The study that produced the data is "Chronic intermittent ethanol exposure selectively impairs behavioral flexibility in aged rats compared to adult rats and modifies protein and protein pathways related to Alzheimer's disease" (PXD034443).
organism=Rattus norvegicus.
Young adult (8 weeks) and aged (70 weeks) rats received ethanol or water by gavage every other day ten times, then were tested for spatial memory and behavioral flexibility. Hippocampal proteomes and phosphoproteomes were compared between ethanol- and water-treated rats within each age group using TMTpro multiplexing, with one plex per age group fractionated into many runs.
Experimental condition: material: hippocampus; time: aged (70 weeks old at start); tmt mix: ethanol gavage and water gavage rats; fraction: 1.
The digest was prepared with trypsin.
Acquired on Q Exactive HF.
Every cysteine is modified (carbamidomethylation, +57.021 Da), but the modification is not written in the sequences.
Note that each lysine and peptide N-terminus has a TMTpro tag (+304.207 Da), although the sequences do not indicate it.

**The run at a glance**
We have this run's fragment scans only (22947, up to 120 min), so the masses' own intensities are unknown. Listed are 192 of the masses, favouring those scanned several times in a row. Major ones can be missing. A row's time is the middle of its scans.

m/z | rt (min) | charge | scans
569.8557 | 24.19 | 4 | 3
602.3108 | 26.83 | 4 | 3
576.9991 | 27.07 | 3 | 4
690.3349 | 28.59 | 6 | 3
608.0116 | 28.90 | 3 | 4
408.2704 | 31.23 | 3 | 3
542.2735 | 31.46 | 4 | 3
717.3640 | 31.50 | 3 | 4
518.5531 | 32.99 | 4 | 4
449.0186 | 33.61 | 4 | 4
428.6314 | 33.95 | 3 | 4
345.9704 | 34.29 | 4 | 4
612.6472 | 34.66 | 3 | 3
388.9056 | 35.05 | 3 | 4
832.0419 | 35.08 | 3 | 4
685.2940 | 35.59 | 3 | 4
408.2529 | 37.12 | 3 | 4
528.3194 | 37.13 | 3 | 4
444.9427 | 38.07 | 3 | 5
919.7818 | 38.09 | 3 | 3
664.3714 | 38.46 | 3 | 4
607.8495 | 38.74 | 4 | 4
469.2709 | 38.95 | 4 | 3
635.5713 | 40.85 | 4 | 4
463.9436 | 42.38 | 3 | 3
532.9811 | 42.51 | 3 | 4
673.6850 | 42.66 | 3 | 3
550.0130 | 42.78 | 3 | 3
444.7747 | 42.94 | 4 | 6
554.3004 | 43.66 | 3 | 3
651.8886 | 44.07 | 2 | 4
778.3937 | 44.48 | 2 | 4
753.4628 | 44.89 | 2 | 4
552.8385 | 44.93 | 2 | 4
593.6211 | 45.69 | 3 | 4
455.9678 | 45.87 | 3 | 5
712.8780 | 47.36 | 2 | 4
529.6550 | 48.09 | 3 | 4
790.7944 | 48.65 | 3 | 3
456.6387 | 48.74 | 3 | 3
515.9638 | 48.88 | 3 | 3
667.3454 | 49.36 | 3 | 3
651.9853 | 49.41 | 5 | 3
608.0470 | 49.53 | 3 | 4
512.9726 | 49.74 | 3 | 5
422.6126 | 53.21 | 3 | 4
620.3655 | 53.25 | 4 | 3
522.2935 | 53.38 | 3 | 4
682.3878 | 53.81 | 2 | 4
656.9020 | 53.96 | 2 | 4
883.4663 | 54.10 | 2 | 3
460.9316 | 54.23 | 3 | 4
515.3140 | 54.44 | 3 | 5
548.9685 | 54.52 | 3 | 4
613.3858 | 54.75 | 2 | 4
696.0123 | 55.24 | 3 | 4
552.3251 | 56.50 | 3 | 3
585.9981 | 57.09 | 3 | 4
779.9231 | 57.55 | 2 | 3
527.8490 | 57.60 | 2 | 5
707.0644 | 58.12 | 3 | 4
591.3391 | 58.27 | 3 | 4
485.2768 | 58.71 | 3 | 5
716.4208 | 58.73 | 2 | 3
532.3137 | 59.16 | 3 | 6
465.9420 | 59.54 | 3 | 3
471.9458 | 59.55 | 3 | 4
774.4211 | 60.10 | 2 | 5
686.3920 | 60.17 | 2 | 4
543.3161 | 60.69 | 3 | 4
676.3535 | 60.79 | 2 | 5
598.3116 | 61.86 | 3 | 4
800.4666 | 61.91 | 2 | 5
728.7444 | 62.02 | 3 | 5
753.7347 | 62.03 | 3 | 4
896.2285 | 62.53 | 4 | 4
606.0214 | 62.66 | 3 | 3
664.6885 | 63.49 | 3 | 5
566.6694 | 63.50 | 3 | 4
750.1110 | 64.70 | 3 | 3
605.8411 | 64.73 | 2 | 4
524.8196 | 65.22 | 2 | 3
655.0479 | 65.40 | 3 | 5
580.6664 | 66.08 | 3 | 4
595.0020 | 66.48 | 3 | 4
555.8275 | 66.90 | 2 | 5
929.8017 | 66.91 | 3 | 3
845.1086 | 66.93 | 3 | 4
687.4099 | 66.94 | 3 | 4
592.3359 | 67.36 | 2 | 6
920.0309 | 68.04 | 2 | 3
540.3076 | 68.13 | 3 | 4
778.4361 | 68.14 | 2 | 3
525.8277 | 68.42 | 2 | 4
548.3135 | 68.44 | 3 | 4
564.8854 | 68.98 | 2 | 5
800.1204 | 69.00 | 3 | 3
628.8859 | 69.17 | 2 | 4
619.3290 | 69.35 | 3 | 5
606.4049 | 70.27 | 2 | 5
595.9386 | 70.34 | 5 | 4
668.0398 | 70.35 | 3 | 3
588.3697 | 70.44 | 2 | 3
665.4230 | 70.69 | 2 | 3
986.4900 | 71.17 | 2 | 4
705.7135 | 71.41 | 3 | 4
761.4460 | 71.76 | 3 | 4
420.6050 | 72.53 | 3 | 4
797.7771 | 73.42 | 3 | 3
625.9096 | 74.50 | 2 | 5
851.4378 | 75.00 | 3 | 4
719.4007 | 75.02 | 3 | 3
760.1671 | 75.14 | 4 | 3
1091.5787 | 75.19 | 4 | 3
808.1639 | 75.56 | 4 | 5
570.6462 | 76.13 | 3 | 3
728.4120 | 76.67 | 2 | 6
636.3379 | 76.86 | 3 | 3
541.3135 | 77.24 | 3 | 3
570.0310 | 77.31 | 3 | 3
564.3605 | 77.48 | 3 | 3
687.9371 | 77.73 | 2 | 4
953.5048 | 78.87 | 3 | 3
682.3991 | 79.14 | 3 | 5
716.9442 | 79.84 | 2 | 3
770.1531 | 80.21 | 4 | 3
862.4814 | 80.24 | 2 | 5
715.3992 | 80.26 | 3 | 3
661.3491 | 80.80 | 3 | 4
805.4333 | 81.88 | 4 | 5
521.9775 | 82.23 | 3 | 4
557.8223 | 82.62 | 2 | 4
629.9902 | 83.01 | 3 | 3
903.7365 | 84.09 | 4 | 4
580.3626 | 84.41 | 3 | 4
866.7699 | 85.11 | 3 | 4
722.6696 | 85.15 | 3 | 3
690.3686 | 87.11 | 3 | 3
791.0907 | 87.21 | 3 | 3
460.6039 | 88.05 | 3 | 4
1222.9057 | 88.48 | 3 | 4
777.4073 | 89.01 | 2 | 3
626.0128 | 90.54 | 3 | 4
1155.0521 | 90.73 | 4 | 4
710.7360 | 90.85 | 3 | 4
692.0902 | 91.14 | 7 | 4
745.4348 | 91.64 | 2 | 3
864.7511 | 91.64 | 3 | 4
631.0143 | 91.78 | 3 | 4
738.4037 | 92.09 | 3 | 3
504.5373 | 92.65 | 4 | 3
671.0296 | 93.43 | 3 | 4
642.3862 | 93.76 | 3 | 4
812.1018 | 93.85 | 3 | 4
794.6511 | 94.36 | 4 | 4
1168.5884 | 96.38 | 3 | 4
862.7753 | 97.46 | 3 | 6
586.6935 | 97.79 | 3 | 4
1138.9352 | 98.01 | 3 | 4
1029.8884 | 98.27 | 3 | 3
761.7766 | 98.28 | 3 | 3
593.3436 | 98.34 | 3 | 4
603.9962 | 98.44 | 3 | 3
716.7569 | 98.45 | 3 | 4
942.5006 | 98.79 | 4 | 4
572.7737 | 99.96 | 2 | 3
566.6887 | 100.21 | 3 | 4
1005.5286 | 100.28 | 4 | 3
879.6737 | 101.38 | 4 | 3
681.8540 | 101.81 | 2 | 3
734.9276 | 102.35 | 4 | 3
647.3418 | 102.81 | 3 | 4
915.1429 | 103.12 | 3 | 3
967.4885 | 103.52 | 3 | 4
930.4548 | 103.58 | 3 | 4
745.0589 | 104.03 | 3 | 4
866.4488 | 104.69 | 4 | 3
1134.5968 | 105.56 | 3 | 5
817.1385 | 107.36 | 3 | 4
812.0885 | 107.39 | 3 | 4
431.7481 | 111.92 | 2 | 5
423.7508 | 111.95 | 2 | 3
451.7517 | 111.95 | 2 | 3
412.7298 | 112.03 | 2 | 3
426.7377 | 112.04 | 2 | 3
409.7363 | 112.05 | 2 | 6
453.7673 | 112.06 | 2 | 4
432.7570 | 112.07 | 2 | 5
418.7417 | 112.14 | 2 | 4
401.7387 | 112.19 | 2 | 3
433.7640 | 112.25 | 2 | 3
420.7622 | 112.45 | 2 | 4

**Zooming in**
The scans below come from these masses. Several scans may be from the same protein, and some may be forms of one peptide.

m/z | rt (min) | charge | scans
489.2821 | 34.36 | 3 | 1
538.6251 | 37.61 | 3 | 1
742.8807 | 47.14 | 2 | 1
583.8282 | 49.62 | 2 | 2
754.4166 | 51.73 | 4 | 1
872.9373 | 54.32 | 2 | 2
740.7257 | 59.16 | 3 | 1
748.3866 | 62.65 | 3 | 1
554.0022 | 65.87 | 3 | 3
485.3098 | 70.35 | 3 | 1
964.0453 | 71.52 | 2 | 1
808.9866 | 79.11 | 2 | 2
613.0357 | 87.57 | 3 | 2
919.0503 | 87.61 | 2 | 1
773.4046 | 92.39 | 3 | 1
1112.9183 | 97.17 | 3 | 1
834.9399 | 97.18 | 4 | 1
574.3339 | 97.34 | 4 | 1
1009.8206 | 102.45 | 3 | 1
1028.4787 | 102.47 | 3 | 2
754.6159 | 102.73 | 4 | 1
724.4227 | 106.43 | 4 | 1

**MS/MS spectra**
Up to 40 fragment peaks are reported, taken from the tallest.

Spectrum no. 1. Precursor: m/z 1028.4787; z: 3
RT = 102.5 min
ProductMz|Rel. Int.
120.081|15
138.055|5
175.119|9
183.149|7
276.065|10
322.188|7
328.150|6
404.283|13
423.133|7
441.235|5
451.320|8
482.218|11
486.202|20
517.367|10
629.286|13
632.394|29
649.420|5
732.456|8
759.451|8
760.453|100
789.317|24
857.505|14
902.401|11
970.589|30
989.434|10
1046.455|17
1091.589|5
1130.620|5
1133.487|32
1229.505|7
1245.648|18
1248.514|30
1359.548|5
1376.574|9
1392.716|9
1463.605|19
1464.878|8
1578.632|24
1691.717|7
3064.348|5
Marked peaks:
m/z 760.453: b4
m/z 1133.487: y9
m/z 1248.514: y10
m/z 970.589: b6
m/z 632.394: b3
m/z 789.317: y5
m/z 1578.632: y13
m/z 486.202: internal PLCD
m/z 1463.605: y12
m/z 1245.648: b8
m/z 1046.455: y8
m/z 120.081: immonium F
m/z 857.505: b5
m/z 629.286: y4
m/z 404.283: b1
m/z 482.218: y3
m/z 902.401: y6
m/z 517.367: b2
m/z 989.434: y7
m/z 276.065: internal CD
m/z 175.119: y1
m/z 1392.716: b9
m/z 1376.574: y11
m/z 732.456: a4
m/z 423.133: internal CDF
m/z 322.188: y2
m/z 1691.717: y14
m/z 1130.620: b7
m/z 1359.548: y11-NH3
Putative peptide: VLDQPLCDFLDSQDSGSLCFCFR, probability 99%

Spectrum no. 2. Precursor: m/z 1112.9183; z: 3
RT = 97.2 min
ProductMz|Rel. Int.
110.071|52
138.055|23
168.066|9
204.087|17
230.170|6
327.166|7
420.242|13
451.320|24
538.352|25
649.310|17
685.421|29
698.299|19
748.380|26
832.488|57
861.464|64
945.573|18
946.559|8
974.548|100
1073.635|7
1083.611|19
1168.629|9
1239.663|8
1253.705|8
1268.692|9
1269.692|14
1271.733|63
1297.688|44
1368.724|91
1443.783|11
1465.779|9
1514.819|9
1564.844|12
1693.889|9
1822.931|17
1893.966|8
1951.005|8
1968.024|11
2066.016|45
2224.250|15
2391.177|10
Marked peaks:
m/z 974.548: b6
m/z 1368.724: b9
m/z 861.464: b5
m/z 1271.733: y8
m/z 832.488: y4
m/z 110.071: immonium H
m/z 2066.016: b16
m/z 1297.688: b8
m/z 685.421: y3
m/z 748.380: b4
m/z 538.352: y2
m/z 451.320: y1
m/z 945.573: y5
m/z 649.310: b3
m/z 1822.931: b13
m/z 1269.692: a8
m/z 420.242: b1
m/z 1564.844: b11
m/z 1443.783: y10
m/z 1465.779: b10
m/z 1693.889: b12
m/z 1514.819: y11
m/z 1893.966: b14
m/z 1951.005: b15
m/z 946.559: a6
m/z 1073.635: y6
m/z 327.166: internal PTQ
Putative peptide: DNDVLLHWAPVEEAGDPTQIFFSK, probability 99%

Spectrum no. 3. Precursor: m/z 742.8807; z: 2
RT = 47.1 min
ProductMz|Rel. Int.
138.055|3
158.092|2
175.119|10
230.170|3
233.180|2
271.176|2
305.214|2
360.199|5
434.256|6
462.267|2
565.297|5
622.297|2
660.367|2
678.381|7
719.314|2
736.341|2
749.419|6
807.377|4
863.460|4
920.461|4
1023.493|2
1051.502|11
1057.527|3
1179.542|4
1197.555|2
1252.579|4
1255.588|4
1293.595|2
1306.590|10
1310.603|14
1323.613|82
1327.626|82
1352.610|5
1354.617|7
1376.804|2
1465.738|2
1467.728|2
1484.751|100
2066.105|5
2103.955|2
Marked peaks:
m/z 1484.751: precursor
m/z 1051.502: y9
m/z 175.119: y1
m/z 678.381: b3
m/z 749.419: b4
m/z 434.256: b1
m/z 565.297: b2
m/z 807.377: y7
m/z 863.460: b5
m/z 1179.542: b8-H2O
m/z 920.461: y8
m/z 1023.493: b6
m/z 719.314: y6-NH3
m/z 736.341: y6
m/z 305.214: tag ion
m/z 158.092: y1-NH3
m/z 622.297: y5
m/z 1197.555: b8
m/z 660.367: b3-H2O
m/z 462.267: y4
m/z 271.176: y2-NH3
Putative peptide: EMLANCSSLR, probability 99%

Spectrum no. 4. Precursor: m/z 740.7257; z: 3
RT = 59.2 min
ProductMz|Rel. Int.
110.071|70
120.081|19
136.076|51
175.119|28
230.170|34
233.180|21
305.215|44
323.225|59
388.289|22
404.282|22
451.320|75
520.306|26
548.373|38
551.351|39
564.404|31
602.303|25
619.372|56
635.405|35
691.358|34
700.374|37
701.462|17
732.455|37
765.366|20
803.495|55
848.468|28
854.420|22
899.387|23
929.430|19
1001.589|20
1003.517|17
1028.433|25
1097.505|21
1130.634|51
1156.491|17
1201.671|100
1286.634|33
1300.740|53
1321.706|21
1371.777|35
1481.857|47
Marked peaks:
m/z 619.372: b3
m/z 803.495: b5
m/z 305.215: tag ion
m/z 700.374: y6
m/z 732.455: b4
m/z 1286.634: y12
m/z 175.119: y1
m/z 520.306: b2
m/z 1003.517: y9
Putative peptide: SQVLAMPGETTTPVQSNR, probability 90%

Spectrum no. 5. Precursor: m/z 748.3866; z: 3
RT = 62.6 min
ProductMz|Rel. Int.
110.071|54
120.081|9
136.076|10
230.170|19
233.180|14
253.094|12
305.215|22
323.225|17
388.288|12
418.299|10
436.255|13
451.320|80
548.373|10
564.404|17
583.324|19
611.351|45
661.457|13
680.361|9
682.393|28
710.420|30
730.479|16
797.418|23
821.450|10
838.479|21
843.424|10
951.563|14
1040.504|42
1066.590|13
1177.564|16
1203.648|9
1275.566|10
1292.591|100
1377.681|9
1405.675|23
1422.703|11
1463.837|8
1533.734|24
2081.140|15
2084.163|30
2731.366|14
Marked peaks:
m/z 1292.591: b8
m/z 451.320: y1
m/z 110.071: immonium H
m/z 611.351: y2
m/z 1040.504: b6
m/z 710.420: y3
m/z 682.393: b3
m/z 1533.734: b10
m/z 1405.675: b9
m/z 797.418: b4
m/z 305.215: tag ion
m/z 838.479: y4
m/z 583.324: b2
m/z 1177.564: b7
m/z 951.563: y5
m/z 1066.590: y6
m/z 436.255: b1
m/z 253.094: internal HD
m/z 821.450: y4-NH3
m/z 1275.566: b8-NH3
m/z 120.081: immonium F
m/z 1377.681: a9
m/z 1203.648: y7
Putative peptide: MFVN(+0.98)NEHDLQVCK, probability 98%

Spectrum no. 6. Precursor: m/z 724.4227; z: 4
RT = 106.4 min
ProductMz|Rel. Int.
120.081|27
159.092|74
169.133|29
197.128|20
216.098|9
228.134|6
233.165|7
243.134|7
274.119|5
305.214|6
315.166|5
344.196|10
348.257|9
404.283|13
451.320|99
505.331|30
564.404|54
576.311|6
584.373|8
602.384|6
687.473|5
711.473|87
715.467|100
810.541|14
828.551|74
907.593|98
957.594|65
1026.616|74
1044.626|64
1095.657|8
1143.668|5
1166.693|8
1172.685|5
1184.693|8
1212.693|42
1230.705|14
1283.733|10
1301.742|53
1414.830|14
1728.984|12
Marked peaks:
m/z 715.467: b4
m/z 451.320: y1
m/z 907.593: y5
m/z 711.473: y3
m/z 1026.616: b7-H2O
m/z 828.551: b5
m/z 159.092: immonium W
m/z 957.594: b6
m/z 1044.626: b7
m/z 564.404: y2
m/z 1301.742: b9
m/z 1212.693: b8-H2O
m/z 505.331: b2
m/z 169.133: internal PV-CO
m/z 120.081: immonium F
m/z 197.128: internal PV
m/z 810.541: y4
m/z 1230.705: b8
m/z 1414.830: b10
m/z 404.283: b1
m/z 1728.984: b13
m/z 344.196: internal PVF
m/z 1283.733: b9-H2O
m/z 216.098: internal SQ
m/z 584.373: b3-H2O
m/z 1166.693: y8
m/z 1095.657: y7
m/z 243.134: internal LE
m/z 228.134: internal QV
m/z 305.214: tag ion
m/z 602.384: b3
m/z 315.166: internal SQV
m/z 687.473: a4
m/z 274.119: internal SW
Putative peptide: VTPLLESWALSQVAGMPVFLK, probability 99%

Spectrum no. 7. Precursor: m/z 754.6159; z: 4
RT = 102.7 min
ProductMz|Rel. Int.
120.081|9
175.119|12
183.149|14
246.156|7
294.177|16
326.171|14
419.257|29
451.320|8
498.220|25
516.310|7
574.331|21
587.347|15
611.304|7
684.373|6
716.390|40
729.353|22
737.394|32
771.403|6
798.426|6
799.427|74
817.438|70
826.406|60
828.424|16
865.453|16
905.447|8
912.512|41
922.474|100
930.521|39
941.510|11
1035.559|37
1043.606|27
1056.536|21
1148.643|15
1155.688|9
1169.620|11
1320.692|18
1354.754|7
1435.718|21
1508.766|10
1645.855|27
Marked peaks:
m/z 826.406: y8
m/z 729.353: y7
m/z 1056.536: b7
m/z 1435.718: y14-H2O
m/z 828.424: b5
m/z 175.119: y1
m/z 1169.620: b8
m/z 941.510: b6
m/z 120.081: immonium F
m/z 246.156: y2
m/z 771.403: b4
m/z 684.373: b3
Putative peptide: MFTSGIDLM(+15.99)DMASDILQPPGDDVAR, probability 45% or MFTSGIDLMDM(+15.99)ASDILQPPGDDVAR, probability 45%

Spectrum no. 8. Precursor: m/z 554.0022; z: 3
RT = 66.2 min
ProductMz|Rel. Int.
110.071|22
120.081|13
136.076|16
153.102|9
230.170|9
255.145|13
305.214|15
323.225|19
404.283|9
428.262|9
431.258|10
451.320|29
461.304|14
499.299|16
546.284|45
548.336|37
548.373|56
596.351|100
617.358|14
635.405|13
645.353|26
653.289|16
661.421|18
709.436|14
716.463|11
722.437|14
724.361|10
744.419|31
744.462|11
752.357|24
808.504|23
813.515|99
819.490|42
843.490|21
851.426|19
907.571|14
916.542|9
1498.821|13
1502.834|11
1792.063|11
Marked peaks:
m/z 548.373: y2
m/z 819.490: y5
m/z 548.336: b3
m/z 451.320: y1
m/z 661.421: b4
m/z 305.214: tag ion
m/z 461.304: b2
m/z 722.437: y4
m/z 635.405: y3
m/z 744.462: b5
m/z 716.463: a5
m/z 404.283: b1
m/z 916.542: y6
Putative peptide: VGSLT(-18.01)PPSSPK, probability 90%

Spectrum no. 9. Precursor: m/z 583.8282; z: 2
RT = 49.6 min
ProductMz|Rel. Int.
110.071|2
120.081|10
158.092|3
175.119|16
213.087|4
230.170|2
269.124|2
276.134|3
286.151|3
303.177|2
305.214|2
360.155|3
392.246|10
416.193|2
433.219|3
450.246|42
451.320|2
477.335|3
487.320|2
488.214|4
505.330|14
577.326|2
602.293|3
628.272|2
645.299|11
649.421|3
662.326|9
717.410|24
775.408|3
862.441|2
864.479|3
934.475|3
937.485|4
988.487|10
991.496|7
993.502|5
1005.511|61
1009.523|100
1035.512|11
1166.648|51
Marked peaks:
m/z 1166.648: precursor
m/z 450.246: y3
m/z 717.410: b4
m/z 175.119: y1
m/z 505.330: b2
m/z 645.299: y5-NH3
m/z 392.246: b1
m/z 120.081: immonium F
m/z 662.326: y5
m/z 488.214: internal PDFQ
m/z 864.479: b5
m/z 286.151: y2-NH3
m/z 477.335: a2
m/z 433.219: y3-NH3
m/z 360.155: internal PDF
m/z 775.408: y6
m/z 158.092: y1-NH3
m/z 305.214: tag ion
m/z 303.177: y2
m/z 487.320: b2-H2O
Putative peptide: SIPDFQR, probability 99%

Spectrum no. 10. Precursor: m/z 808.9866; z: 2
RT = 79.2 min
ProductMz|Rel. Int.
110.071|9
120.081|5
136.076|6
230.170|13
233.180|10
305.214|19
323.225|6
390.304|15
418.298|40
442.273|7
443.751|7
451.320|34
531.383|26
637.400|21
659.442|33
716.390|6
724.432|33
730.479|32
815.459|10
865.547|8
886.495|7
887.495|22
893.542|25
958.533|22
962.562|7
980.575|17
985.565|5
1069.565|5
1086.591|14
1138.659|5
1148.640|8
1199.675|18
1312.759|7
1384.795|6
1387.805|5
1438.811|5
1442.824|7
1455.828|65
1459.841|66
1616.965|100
Marked peaks:
m/z 1616.965: precursor
m/z 418.298: b1
m/z 451.320: y1
m/z 659.442: b3
m/z 724.432: y3
m/z 730.479: b4
m/z 531.383: b2
m/z 893.542: b5
m/z 887.495: y4
m/z 958.533: y5
m/z 637.400: y2
m/z 305.214: tag ion
m/z 1199.675: y7
m/z 980.575: b6
m/z 390.304: a1
m/z 1086.591: y6
m/z 1148.640: b7-H2O
m/z 865.547: a5
m/z 962.562: b6-H2O
m/z 136.076: immonium Y
m/z 1069.565: y6-NH3
Putative peptide: LLQAYSWK, probability 99%

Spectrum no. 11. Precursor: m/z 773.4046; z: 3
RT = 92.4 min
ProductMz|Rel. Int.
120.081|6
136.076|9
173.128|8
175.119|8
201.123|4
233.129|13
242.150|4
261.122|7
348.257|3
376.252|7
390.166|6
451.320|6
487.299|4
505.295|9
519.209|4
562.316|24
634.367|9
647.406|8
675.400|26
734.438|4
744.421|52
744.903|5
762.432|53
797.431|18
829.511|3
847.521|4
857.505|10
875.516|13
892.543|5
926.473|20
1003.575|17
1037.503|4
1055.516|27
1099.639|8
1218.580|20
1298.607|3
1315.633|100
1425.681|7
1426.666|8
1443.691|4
Marked peaks:
m/z 1315.633: y10
m/z 762.432: b5
m/z 744.421: b5-H2O
m/z 1055.516: y8
m/z 675.400: b4
m/z 562.316: b3
m/z 1218.580: y9
m/z 926.473: y7
m/z 797.431: y6
m/z 1003.575: b7
m/z 233.129: internal PY-CO
m/z 875.516: b6
m/z 857.505: b6-H2O
m/z 634.367: y5
m/z 505.295: b2
m/z 136.076: immonium Y
m/z 173.128: internal LS-CO
m/z 175.119: y1
m/z 1426.666: y11-NH3
m/z 647.406: a4
m/z 261.122: internal PY
m/z 376.252: b1
m/z 1425.681: y11-H2O
m/z 120.081: immonium F
m/z 390.166: internal PYE
m/z 201.123: internal LS
m/z 519.209: internal PYEE
m/z 1037.503: y8-H2O
m/z 847.521: a6
m/z 487.299: y4
m/z 734.438: a5
m/z 1443.691: y11
m/z 242.150: internal LQ
m/z 348.257: a1
m/z 1298.607: y10-NH3
Putative peptide: AEGLSLQPYEEYFNVVR, probability 99%

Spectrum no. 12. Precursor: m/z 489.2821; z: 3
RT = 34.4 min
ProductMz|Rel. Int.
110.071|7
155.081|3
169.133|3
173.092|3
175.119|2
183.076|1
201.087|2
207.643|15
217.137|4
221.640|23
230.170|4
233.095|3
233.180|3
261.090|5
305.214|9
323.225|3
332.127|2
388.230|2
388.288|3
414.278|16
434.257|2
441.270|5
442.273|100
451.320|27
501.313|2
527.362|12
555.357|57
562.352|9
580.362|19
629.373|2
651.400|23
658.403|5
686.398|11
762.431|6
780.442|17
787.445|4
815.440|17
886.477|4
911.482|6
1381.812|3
Marked peaks:
m/z 442.273: b1
m/z 555.357: b2
m/z 451.320: y1
m/z 651.400: y3
m/z 221.640: b1^2
m/z 580.362: y2
m/z 780.442: y4
m/z 815.440: b4
m/z 414.278: a1
m/z 527.362: a2
m/z 686.398: b3
m/z 305.214: tag ion
m/z 562.352: y2-H2O
m/z 110.071: immonium H
m/z 762.431: y4-H2O
m/z 911.482: y5
m/z 261.090: internal ME
m/z 658.403: a3
m/z 886.477: b5
m/z 787.445: a4
m/z 233.095: internal ME-CO
m/z 173.092: internal EA-CO
m/z 332.127: internal MEA
m/z 201.087: internal EA
m/z 183.076: internal EA-H2O
Putative peptide: HLMEAEK, probability 99%

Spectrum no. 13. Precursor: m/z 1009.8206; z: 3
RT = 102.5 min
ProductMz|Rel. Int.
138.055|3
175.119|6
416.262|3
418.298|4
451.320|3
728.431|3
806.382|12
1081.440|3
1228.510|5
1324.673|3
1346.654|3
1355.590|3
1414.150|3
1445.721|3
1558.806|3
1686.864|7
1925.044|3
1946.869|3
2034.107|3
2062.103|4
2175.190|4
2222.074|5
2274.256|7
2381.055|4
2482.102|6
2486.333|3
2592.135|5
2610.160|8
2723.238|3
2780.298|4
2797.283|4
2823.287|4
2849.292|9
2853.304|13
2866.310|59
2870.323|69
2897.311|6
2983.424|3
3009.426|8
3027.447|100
Marked peaks:
m/z 3027.447: precursor
m/z 806.382: y7
m/z 2610.160: y22
m/z 1686.864: b12
m/z 175.119: y1
m/z 2482.102: y21
m/z 1228.510: y10
m/z 2592.135: y22-H2O
m/z 2222.074: b16
m/z 418.298: b1
m/z 2381.055: y20
m/z 1346.654: b9
m/z 1445.721: b10
m/z 1558.806: b11
m/z 1946.869: y16
m/z 416.262: y4
m/z 1081.440: y9
Putative peptide: LQTGFTENEVLQIFCDTCEAVAR with a sodium ion in place of a proton (+21.982 Da); the site is not settled, probability 90%

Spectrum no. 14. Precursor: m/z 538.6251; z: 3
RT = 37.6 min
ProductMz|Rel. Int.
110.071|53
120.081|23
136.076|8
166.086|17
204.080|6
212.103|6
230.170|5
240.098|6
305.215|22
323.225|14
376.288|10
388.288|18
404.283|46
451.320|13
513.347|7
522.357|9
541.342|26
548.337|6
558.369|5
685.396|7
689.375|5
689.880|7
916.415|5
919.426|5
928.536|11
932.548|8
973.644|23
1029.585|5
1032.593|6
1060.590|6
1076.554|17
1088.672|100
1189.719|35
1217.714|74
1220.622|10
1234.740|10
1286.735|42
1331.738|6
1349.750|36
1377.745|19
Marked peaks:
m/z 1088.672: b4
m/z 1217.714: b5
m/z 110.071: immonium H
m/z 404.283: b1
m/z 1349.750: a6
m/z 1189.719: a5
m/z 541.342: b2
m/z 120.081: immonium F
m/z 973.644: b3
m/z 305.215: tag ion
m/z 1377.745: b6
m/z 166.086: y1
m/z 376.288: a1
m/z 513.347: a2
m/z 685.396: internal HKD
m/z 689.880: b6^2 M+1
m/z 548.337: internal KD
m/z 689.375: b6^2
Putative peptide: VHKDECAF, probability 99%

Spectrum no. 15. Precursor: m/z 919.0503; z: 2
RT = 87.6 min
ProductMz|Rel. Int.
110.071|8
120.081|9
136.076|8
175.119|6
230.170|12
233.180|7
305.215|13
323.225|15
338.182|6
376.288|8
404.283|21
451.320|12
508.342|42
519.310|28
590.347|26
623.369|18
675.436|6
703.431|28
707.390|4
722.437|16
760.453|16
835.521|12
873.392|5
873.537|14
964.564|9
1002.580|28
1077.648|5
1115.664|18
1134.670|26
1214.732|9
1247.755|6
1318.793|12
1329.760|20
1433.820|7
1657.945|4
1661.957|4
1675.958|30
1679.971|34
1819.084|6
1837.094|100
Marked peaks:
m/z 1837.094: precursor
m/z 508.342: y2
m/z 1002.580: b7
m/z 703.431: b4
m/z 519.310: b2
m/z 590.347: b3
m/z 1134.670: y8
m/z 404.283: b1
m/z 1329.760: b10
m/z 623.369: y3
m/z 1115.664: b8
m/z 760.453: b5
m/z 722.437: y4
m/z 873.537: b6
m/z 305.215: tag ion
m/z 451.320: y1
m/z 835.521: y5
m/z 1318.793: y10
m/z 1214.732: b9
m/z 964.564: y6
m/z 376.288: a1
m/z 1433.820: y11
m/z 675.436: a4
m/z 1247.755: y9
m/z 1077.648: y7
Putative peptide: VDAIGLEIVDGK, probability 99%

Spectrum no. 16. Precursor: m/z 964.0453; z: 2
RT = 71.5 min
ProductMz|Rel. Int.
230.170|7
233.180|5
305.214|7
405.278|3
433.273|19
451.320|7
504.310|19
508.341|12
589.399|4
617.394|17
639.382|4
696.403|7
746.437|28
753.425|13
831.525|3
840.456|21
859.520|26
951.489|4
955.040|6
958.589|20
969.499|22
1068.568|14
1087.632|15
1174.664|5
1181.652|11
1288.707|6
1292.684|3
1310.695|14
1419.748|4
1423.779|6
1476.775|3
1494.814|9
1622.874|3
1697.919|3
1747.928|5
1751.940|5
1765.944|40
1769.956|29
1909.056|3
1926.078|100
Marked peaks:
m/z 746.437: b4
m/z 859.520: b5
m/z 969.499: y7
m/z 840.456: y6
m/z 958.589: b6
m/z 433.273: b1
m/z 504.310: b2
m/z 617.394: b3
m/z 1087.632: b7
m/z 1068.568: y8
m/z 1310.695: y10
m/z 753.425: y5
m/z 508.341: y2
m/z 1181.652: y9
m/z 1494.814: y12
m/z 451.320: y1
m/z 696.403: y4
m/z 305.214: tag ion
m/z 1423.779: y11
m/z 1288.707: b10
m/z 955.040: precursor-H2O^2
m/z 1174.664: b8
m/z 1419.748: b11
m/z 639.382: y3
m/z 589.399: a3
m/z 951.489: y7-H2O
m/z 405.278: a1
m/z 1476.775: b12
m/z 831.525: a5
m/z 1292.684: y10-H2O
Putative peptide: QAIELVESGGMGK, probability 99%

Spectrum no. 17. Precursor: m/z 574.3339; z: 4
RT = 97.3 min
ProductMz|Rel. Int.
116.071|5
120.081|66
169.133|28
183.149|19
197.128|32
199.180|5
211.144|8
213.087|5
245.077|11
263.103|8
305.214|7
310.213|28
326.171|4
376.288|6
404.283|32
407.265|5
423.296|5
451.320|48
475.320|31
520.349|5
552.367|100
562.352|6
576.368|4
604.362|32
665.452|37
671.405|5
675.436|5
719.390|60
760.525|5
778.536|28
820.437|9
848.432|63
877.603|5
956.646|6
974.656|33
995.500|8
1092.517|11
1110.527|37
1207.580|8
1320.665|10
Marked peaks:
m/z 552.367: y2
m/z 120.081: immonium F
m/z 848.432: b5
m/z 719.390: b4
m/z 451.320: y1
m/z 1110.527: b7
m/z 665.452: y3
m/z 974.656: y6
m/z 404.283: b1
m/z 197.128: internal PV
m/z 604.362: b3
m/z 475.320: b2
m/z 778.536: y4
m/z 169.133: internal PV-CO
m/z 310.213: internal IPV
m/z 183.149: internal PI-CO
m/z 1092.517: b7-H2O
m/z 245.077: internal ED
m/z 1320.665: b9
m/z 820.437: a5
m/z 263.103: internal FD
m/z 1207.580: b8
m/z 995.500: b6
m/z 211.144: internal PI
m/z 305.214: tag ion
m/z 376.288: a1
m/z 956.646: y6-H2O
m/z 423.296: internal IPVL
m/z 520.349: internal PIPVL
m/z 407.265: internal PIPV
m/z 760.525: y4-H2O
m/z 877.603: y5
m/z 213.087: internal DP
m/z 576.368: a3
m/z 326.171: internal DPI
Putative peptide: VAEDEFDPIPVLITK, probability 99%

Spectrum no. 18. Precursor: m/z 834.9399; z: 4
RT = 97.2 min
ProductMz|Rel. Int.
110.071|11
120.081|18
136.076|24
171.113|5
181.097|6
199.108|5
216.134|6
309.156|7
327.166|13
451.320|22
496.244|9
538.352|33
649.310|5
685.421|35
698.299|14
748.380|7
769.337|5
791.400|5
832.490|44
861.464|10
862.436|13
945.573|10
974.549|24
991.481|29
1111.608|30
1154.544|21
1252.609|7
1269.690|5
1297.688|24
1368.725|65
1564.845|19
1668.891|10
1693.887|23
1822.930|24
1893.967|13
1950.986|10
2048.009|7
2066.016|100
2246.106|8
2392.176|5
Same neutral mass as scan 2, at another charge and at about the same time. Shared peaks include that scan's b14, b15, b16, y1, y2, y3, y4 and y5.
Marked peaks:
m/z 2066.016: b16
m/z 1368.725: b9
m/z 832.490: y4
m/z 685.421: y3
m/z 538.352: y2
m/z 1111.608: b7
m/z 1822.930: b13
m/z 974.549: b6
m/z 1297.688: b8
m/z 1693.887: b12
m/z 451.320: y1
m/z 1564.845: b11
m/z 120.081: immonium F
m/z 1893.967: b14
m/z 327.166: internal PTQ
m/z 110.071: immonium H
m/z 1950.986: b15
m/z 945.573: y5
m/z 861.464: b5
m/z 2246.106: b18-H2O
m/z 309.156: internal PTQ-H2O
m/z 748.380: b4
m/z 2048.009: b16-H2O
m/z 181.097: internal PT-H2O
m/z 649.310: b3
m/z 199.108: internal PT
m/z 1269.690: a8
m/z 2392.176: b19
m/z 171.113: internal PT-CO
Putative peptide: DNDVLLHWAPVEEAGDPTQIFFSK, probability 99%

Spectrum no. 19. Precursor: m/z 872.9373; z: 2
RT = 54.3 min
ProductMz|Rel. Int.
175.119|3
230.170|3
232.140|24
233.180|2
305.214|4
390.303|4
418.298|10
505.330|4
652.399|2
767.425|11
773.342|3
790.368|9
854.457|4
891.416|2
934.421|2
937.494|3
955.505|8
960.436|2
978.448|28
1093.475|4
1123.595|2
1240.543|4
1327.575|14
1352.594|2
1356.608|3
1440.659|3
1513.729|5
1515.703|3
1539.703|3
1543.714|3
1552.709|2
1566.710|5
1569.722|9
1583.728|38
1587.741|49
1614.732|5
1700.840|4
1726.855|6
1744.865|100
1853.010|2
Marked peaks:
m/z 1744.865: precursor
m/z 978.448: y10
m/z 232.140: y2
m/z 1327.575: y13
m/z 767.425: b4
m/z 418.298: b1
m/z 790.368: y8
m/z 955.505: b6
m/z 1513.729: b12
m/z 305.214: tag ion
m/z 390.303: a1
m/z 1240.543: y12
m/z 1093.475: y11
m/z 854.457: b5
m/z 505.330: b2
m/z 773.342: y8-NH3
m/z 937.494: b6-H2O
m/z 175.119: y1
m/z 891.416: y9
m/z 960.436: y10-H2O
m/z 1123.595: b8
m/z 652.399: b3
Putative peptide: LSFDSTPASSTDGR, probability 99%

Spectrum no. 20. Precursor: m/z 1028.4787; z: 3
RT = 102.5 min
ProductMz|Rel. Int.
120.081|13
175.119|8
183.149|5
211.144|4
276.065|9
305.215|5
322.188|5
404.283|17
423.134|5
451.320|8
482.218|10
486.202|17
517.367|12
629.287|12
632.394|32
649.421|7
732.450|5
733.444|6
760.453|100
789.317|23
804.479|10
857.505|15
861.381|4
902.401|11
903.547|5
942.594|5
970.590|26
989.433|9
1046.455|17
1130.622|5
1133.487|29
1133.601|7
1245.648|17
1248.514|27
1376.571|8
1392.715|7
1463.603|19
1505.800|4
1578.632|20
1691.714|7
The same precursor as scan 1 and at about the same time. The peaks in common include scan 1's y7, y8, y9, y10, y11, y12, y13 and y14.
Marked peaks:
m/z 760.453: b4
m/z 632.394: b3
m/z 1133.487: y9
m/z 1248.514: y10
m/z 970.590: b6
m/z 789.317: y5
m/z 1578.632: y13
m/z 1463.603: y12
m/z 404.283: b1
m/z 486.202: internal PLCD
m/z 1245.648: b8
m/z 1046.455: y8
m/z 857.505: b5
m/z 120.081: immonium F
m/z 629.287: y4
m/z 517.367: b2
m/z 902.401: y6
m/z 482.218: y3
m/z 276.065: internal CD
m/z 989.433: y7
m/z 175.119: y1
m/z 1376.571: y11
m/z 1392.715: b9
m/z 1691.714: y14
m/z 322.188: y2
m/z 423.134: internal CDF
m/z 942.594: a6
m/z 183.149: internal PL-CO
m/z 1130.622: b7
m/z 305.215: tag ion
m/z 1505.800: b10
m/z 211.144: internal PL
Putative peptide: VLDQPLCDFLDSQDSGSLCFCFR, probability 99%

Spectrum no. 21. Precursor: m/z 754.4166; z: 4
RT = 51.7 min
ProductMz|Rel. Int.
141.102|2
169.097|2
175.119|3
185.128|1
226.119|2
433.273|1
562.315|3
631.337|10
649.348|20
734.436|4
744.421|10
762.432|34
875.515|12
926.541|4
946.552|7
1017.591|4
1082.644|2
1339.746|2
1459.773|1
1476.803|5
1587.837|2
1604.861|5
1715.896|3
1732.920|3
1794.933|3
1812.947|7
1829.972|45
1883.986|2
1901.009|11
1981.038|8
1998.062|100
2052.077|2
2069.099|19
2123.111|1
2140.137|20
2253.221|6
Marked peaks:
m/z 1998.062: y19
m/z 1829.972: y17
m/z 762.432: b5
m/z 649.348: b4
m/z 2140.137: y21
m/z 2069.099: y20
m/z 875.515: b6
m/z 1901.009: y18
m/z 631.337: b4-H2O
m/z 744.421: b5-H2O
m/z 1981.038: y19-NH3
m/z 1812.947: y17-NH3
m/z 946.552: b7
m/z 2253.221: y22
m/z 1604.861: y15
m/z 1476.803: y14
m/z 926.541: y10
m/z 1017.591: b8
m/z 734.436: a5
m/z 562.315: b3
m/z 1732.920: y16
m/z 1715.896: y16-NH3
m/z 175.119: y1
m/z 2052.077: y20-NH3
m/z 141.102: internal AP-CO
m/z 169.097: internal AP
m/z 1883.986: y18-NH3
m/z 1339.746: y13
m/z 1082.644: y11
m/z 1587.837: y15-NH3
m/z 226.119: internal PQ
m/z 185.128: internal LA
m/z 2123.111: y21-NH3
m/z 433.273: b2
m/z 1459.773: y14-NH3
Putative peptide: GAESILAAPAPQQHQERPGAVAIGSVR, probability 99%

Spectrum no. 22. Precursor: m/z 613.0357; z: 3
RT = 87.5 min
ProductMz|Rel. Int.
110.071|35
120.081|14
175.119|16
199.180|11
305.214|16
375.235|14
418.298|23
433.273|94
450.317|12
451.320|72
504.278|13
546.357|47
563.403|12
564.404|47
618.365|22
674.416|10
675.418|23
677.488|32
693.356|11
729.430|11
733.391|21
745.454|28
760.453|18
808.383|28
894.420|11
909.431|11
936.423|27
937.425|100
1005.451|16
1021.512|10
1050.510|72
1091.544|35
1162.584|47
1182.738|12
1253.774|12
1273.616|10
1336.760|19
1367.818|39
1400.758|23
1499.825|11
Marked peaks:
m/z 433.273: b1
m/z 451.320: y1
m/z 564.404: y2
m/z 305.214: tag ion
Putative peptide: QPESNLGIEIK at M+1, probability 30% or VDAIGLEIVDGK, probability 25%
Probable second peptide in the scan: ICDDELILIK (3+, m/z 614.03): y3 677.488, b3 693.356, b4 808.383, b5 937.425, b6 1050.510

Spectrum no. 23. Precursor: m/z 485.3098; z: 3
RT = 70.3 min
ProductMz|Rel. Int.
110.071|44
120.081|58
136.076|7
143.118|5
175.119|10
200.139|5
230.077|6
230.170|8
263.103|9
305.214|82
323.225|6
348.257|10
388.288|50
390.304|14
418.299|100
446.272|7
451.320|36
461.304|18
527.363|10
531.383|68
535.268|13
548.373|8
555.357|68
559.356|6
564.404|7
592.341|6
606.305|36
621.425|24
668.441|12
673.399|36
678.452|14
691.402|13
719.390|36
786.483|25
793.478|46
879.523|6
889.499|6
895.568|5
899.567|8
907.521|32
Marked peaks:
m/z 418.299: b1
m/z 305.214: tag ion
m/z 555.357: b2
m/z 110.071: immonium H
m/z 673.399: y6
m/z 786.483: y7
m/z 390.304: a1
m/z 668.441: b3
m/z 527.363: a2
m/z 175.119: y1
m/z 899.567: y8
m/z 446.272: y4
m/z 559.356: y5
m/z 895.568: b5
Putative peptide: IHLINLTGLR, probability 99%

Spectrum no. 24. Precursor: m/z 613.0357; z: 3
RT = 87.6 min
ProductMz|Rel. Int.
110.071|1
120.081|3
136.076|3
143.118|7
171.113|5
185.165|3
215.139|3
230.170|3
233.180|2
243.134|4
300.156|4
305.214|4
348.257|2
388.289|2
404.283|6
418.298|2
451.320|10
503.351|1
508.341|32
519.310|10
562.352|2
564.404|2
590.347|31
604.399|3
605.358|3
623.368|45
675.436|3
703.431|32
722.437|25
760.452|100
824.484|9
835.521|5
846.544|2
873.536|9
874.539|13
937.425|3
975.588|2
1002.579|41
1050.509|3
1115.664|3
The same neutral mass as scan 15, in a different charge state and at about the same time. Recurring here: that scan's b6, b7, b8, y1, y2, y3, y4 and y5.
Marked peaks:
m/z 760.452: b5
m/z 623.368: y3
m/z 1002.579: b7
m/z 703.431: b4
m/z 508.341: y2
m/z 590.347: b3
m/z 722.437: y4
m/z 451.320: y1
m/z 519.310: b2
m/z 873.536: b6
m/z 143.118: internal IG-CO
m/z 404.283: b1
m/z 835.521: y5
m/z 171.113: internal IG
m/z 305.214: tag ion
m/z 243.134: internal LE
m/z 300.156: internal DAI
m/z 675.436: a4
m/z 215.139: internal LE-CO
m/z 605.358: y3-H2O
m/z 1115.664: b8
m/z 562.352: a3
Putative peptide: VDAIGLEIVDGK, probability 99%

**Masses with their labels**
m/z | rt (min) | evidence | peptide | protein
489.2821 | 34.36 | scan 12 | HLMEAEK | a variant or close relative of Slc12a5
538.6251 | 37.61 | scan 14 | VHKDECAF | Usp5
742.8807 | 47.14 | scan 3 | EMLANCSSLR | Lars1
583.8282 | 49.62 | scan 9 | SIPDFQR | Usp5
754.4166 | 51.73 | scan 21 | GAESILAAPAPQQHQERPGAVAIGSVR | Atxn2l
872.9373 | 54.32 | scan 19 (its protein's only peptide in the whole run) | LSFDSTPASSTDGR | Cdc42ep1 (rests on one peptide)
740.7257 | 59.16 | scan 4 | SQVLAMPGETTTPVQSNR | Zc3hav1
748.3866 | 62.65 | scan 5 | MFVN(+0.98)NEHDLQVCK | Aak1
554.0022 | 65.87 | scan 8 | VGSLT(-18.01)PPSSPK | Aak1
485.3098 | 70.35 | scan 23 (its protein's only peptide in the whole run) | IHLINLTGLR | Polrmt (rests on one peptide)
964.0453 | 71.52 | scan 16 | QAIELVESGGMGK | Slc9a1
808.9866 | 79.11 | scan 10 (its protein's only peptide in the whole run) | LLQAYSWK | Chrm1 (rests on one peptide)
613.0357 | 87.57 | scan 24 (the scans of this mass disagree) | VDAIGLEIVDGK | Lama1
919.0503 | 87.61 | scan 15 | VDAIGLEIVDGK | Lama1
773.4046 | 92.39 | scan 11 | AEGLSLQPYEEYFNVVR | Lama1
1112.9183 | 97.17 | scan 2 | DNDVLLHWAPVEEAGDPTQIFFSK | Tbc1d17
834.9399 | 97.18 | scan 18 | DNDVLLHWAPVEEAGDPTQIFFSK | Tbc1d17
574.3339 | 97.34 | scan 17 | VAEDEFDPIPVLITK | Aak1
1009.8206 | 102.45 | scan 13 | LQTGFTENEVLQIFCDTCEAVAR with a sodium ion in place of a proton (+21.982 Da); the site is not settled | Aak1
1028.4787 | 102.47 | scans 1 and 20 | VLDQPLCDFLDSQDSGSLCFCFR | Tbc1d17
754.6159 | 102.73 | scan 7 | MFTSGIDLM(+15.99)DMASDILQPPGDDVAR (site uncertain) | Ech1
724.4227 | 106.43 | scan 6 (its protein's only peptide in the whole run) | VTPLLESWALSQVAGMPVFLK | Sdsl (rests on one peptide)

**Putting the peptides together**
- Scans 1, 2, 18 and 20: 2 peptides of TBC1 domain family member 17 (Tbc1d17, A6JAS9). These scans cover residues 41-64 and 473-495 of its 646 residues.
- Scans 5, 8, 13 and 17: 4 peptides of AP2-associated protein kinase 1 (Aak1, P0C1X8). These scans cover residues 76-88, 142-164, 617-627 and 914-928 of its 962 residues.
- Scans 9 and 14: 2 peptides of Ubiquitin carboxyl-terminal hydrolase (Usp5, A6ILL7). These scans cover residues 25-32 and 346-352 of its 858 residues.
- Scans 11, 15 and 24: 2 peptides of Basement membrane-specific heparan sulfate proteoglycan core protein (Lama1, D4A409). These scans cover residues 630-646 and 2945-2956 of its 3083 residues.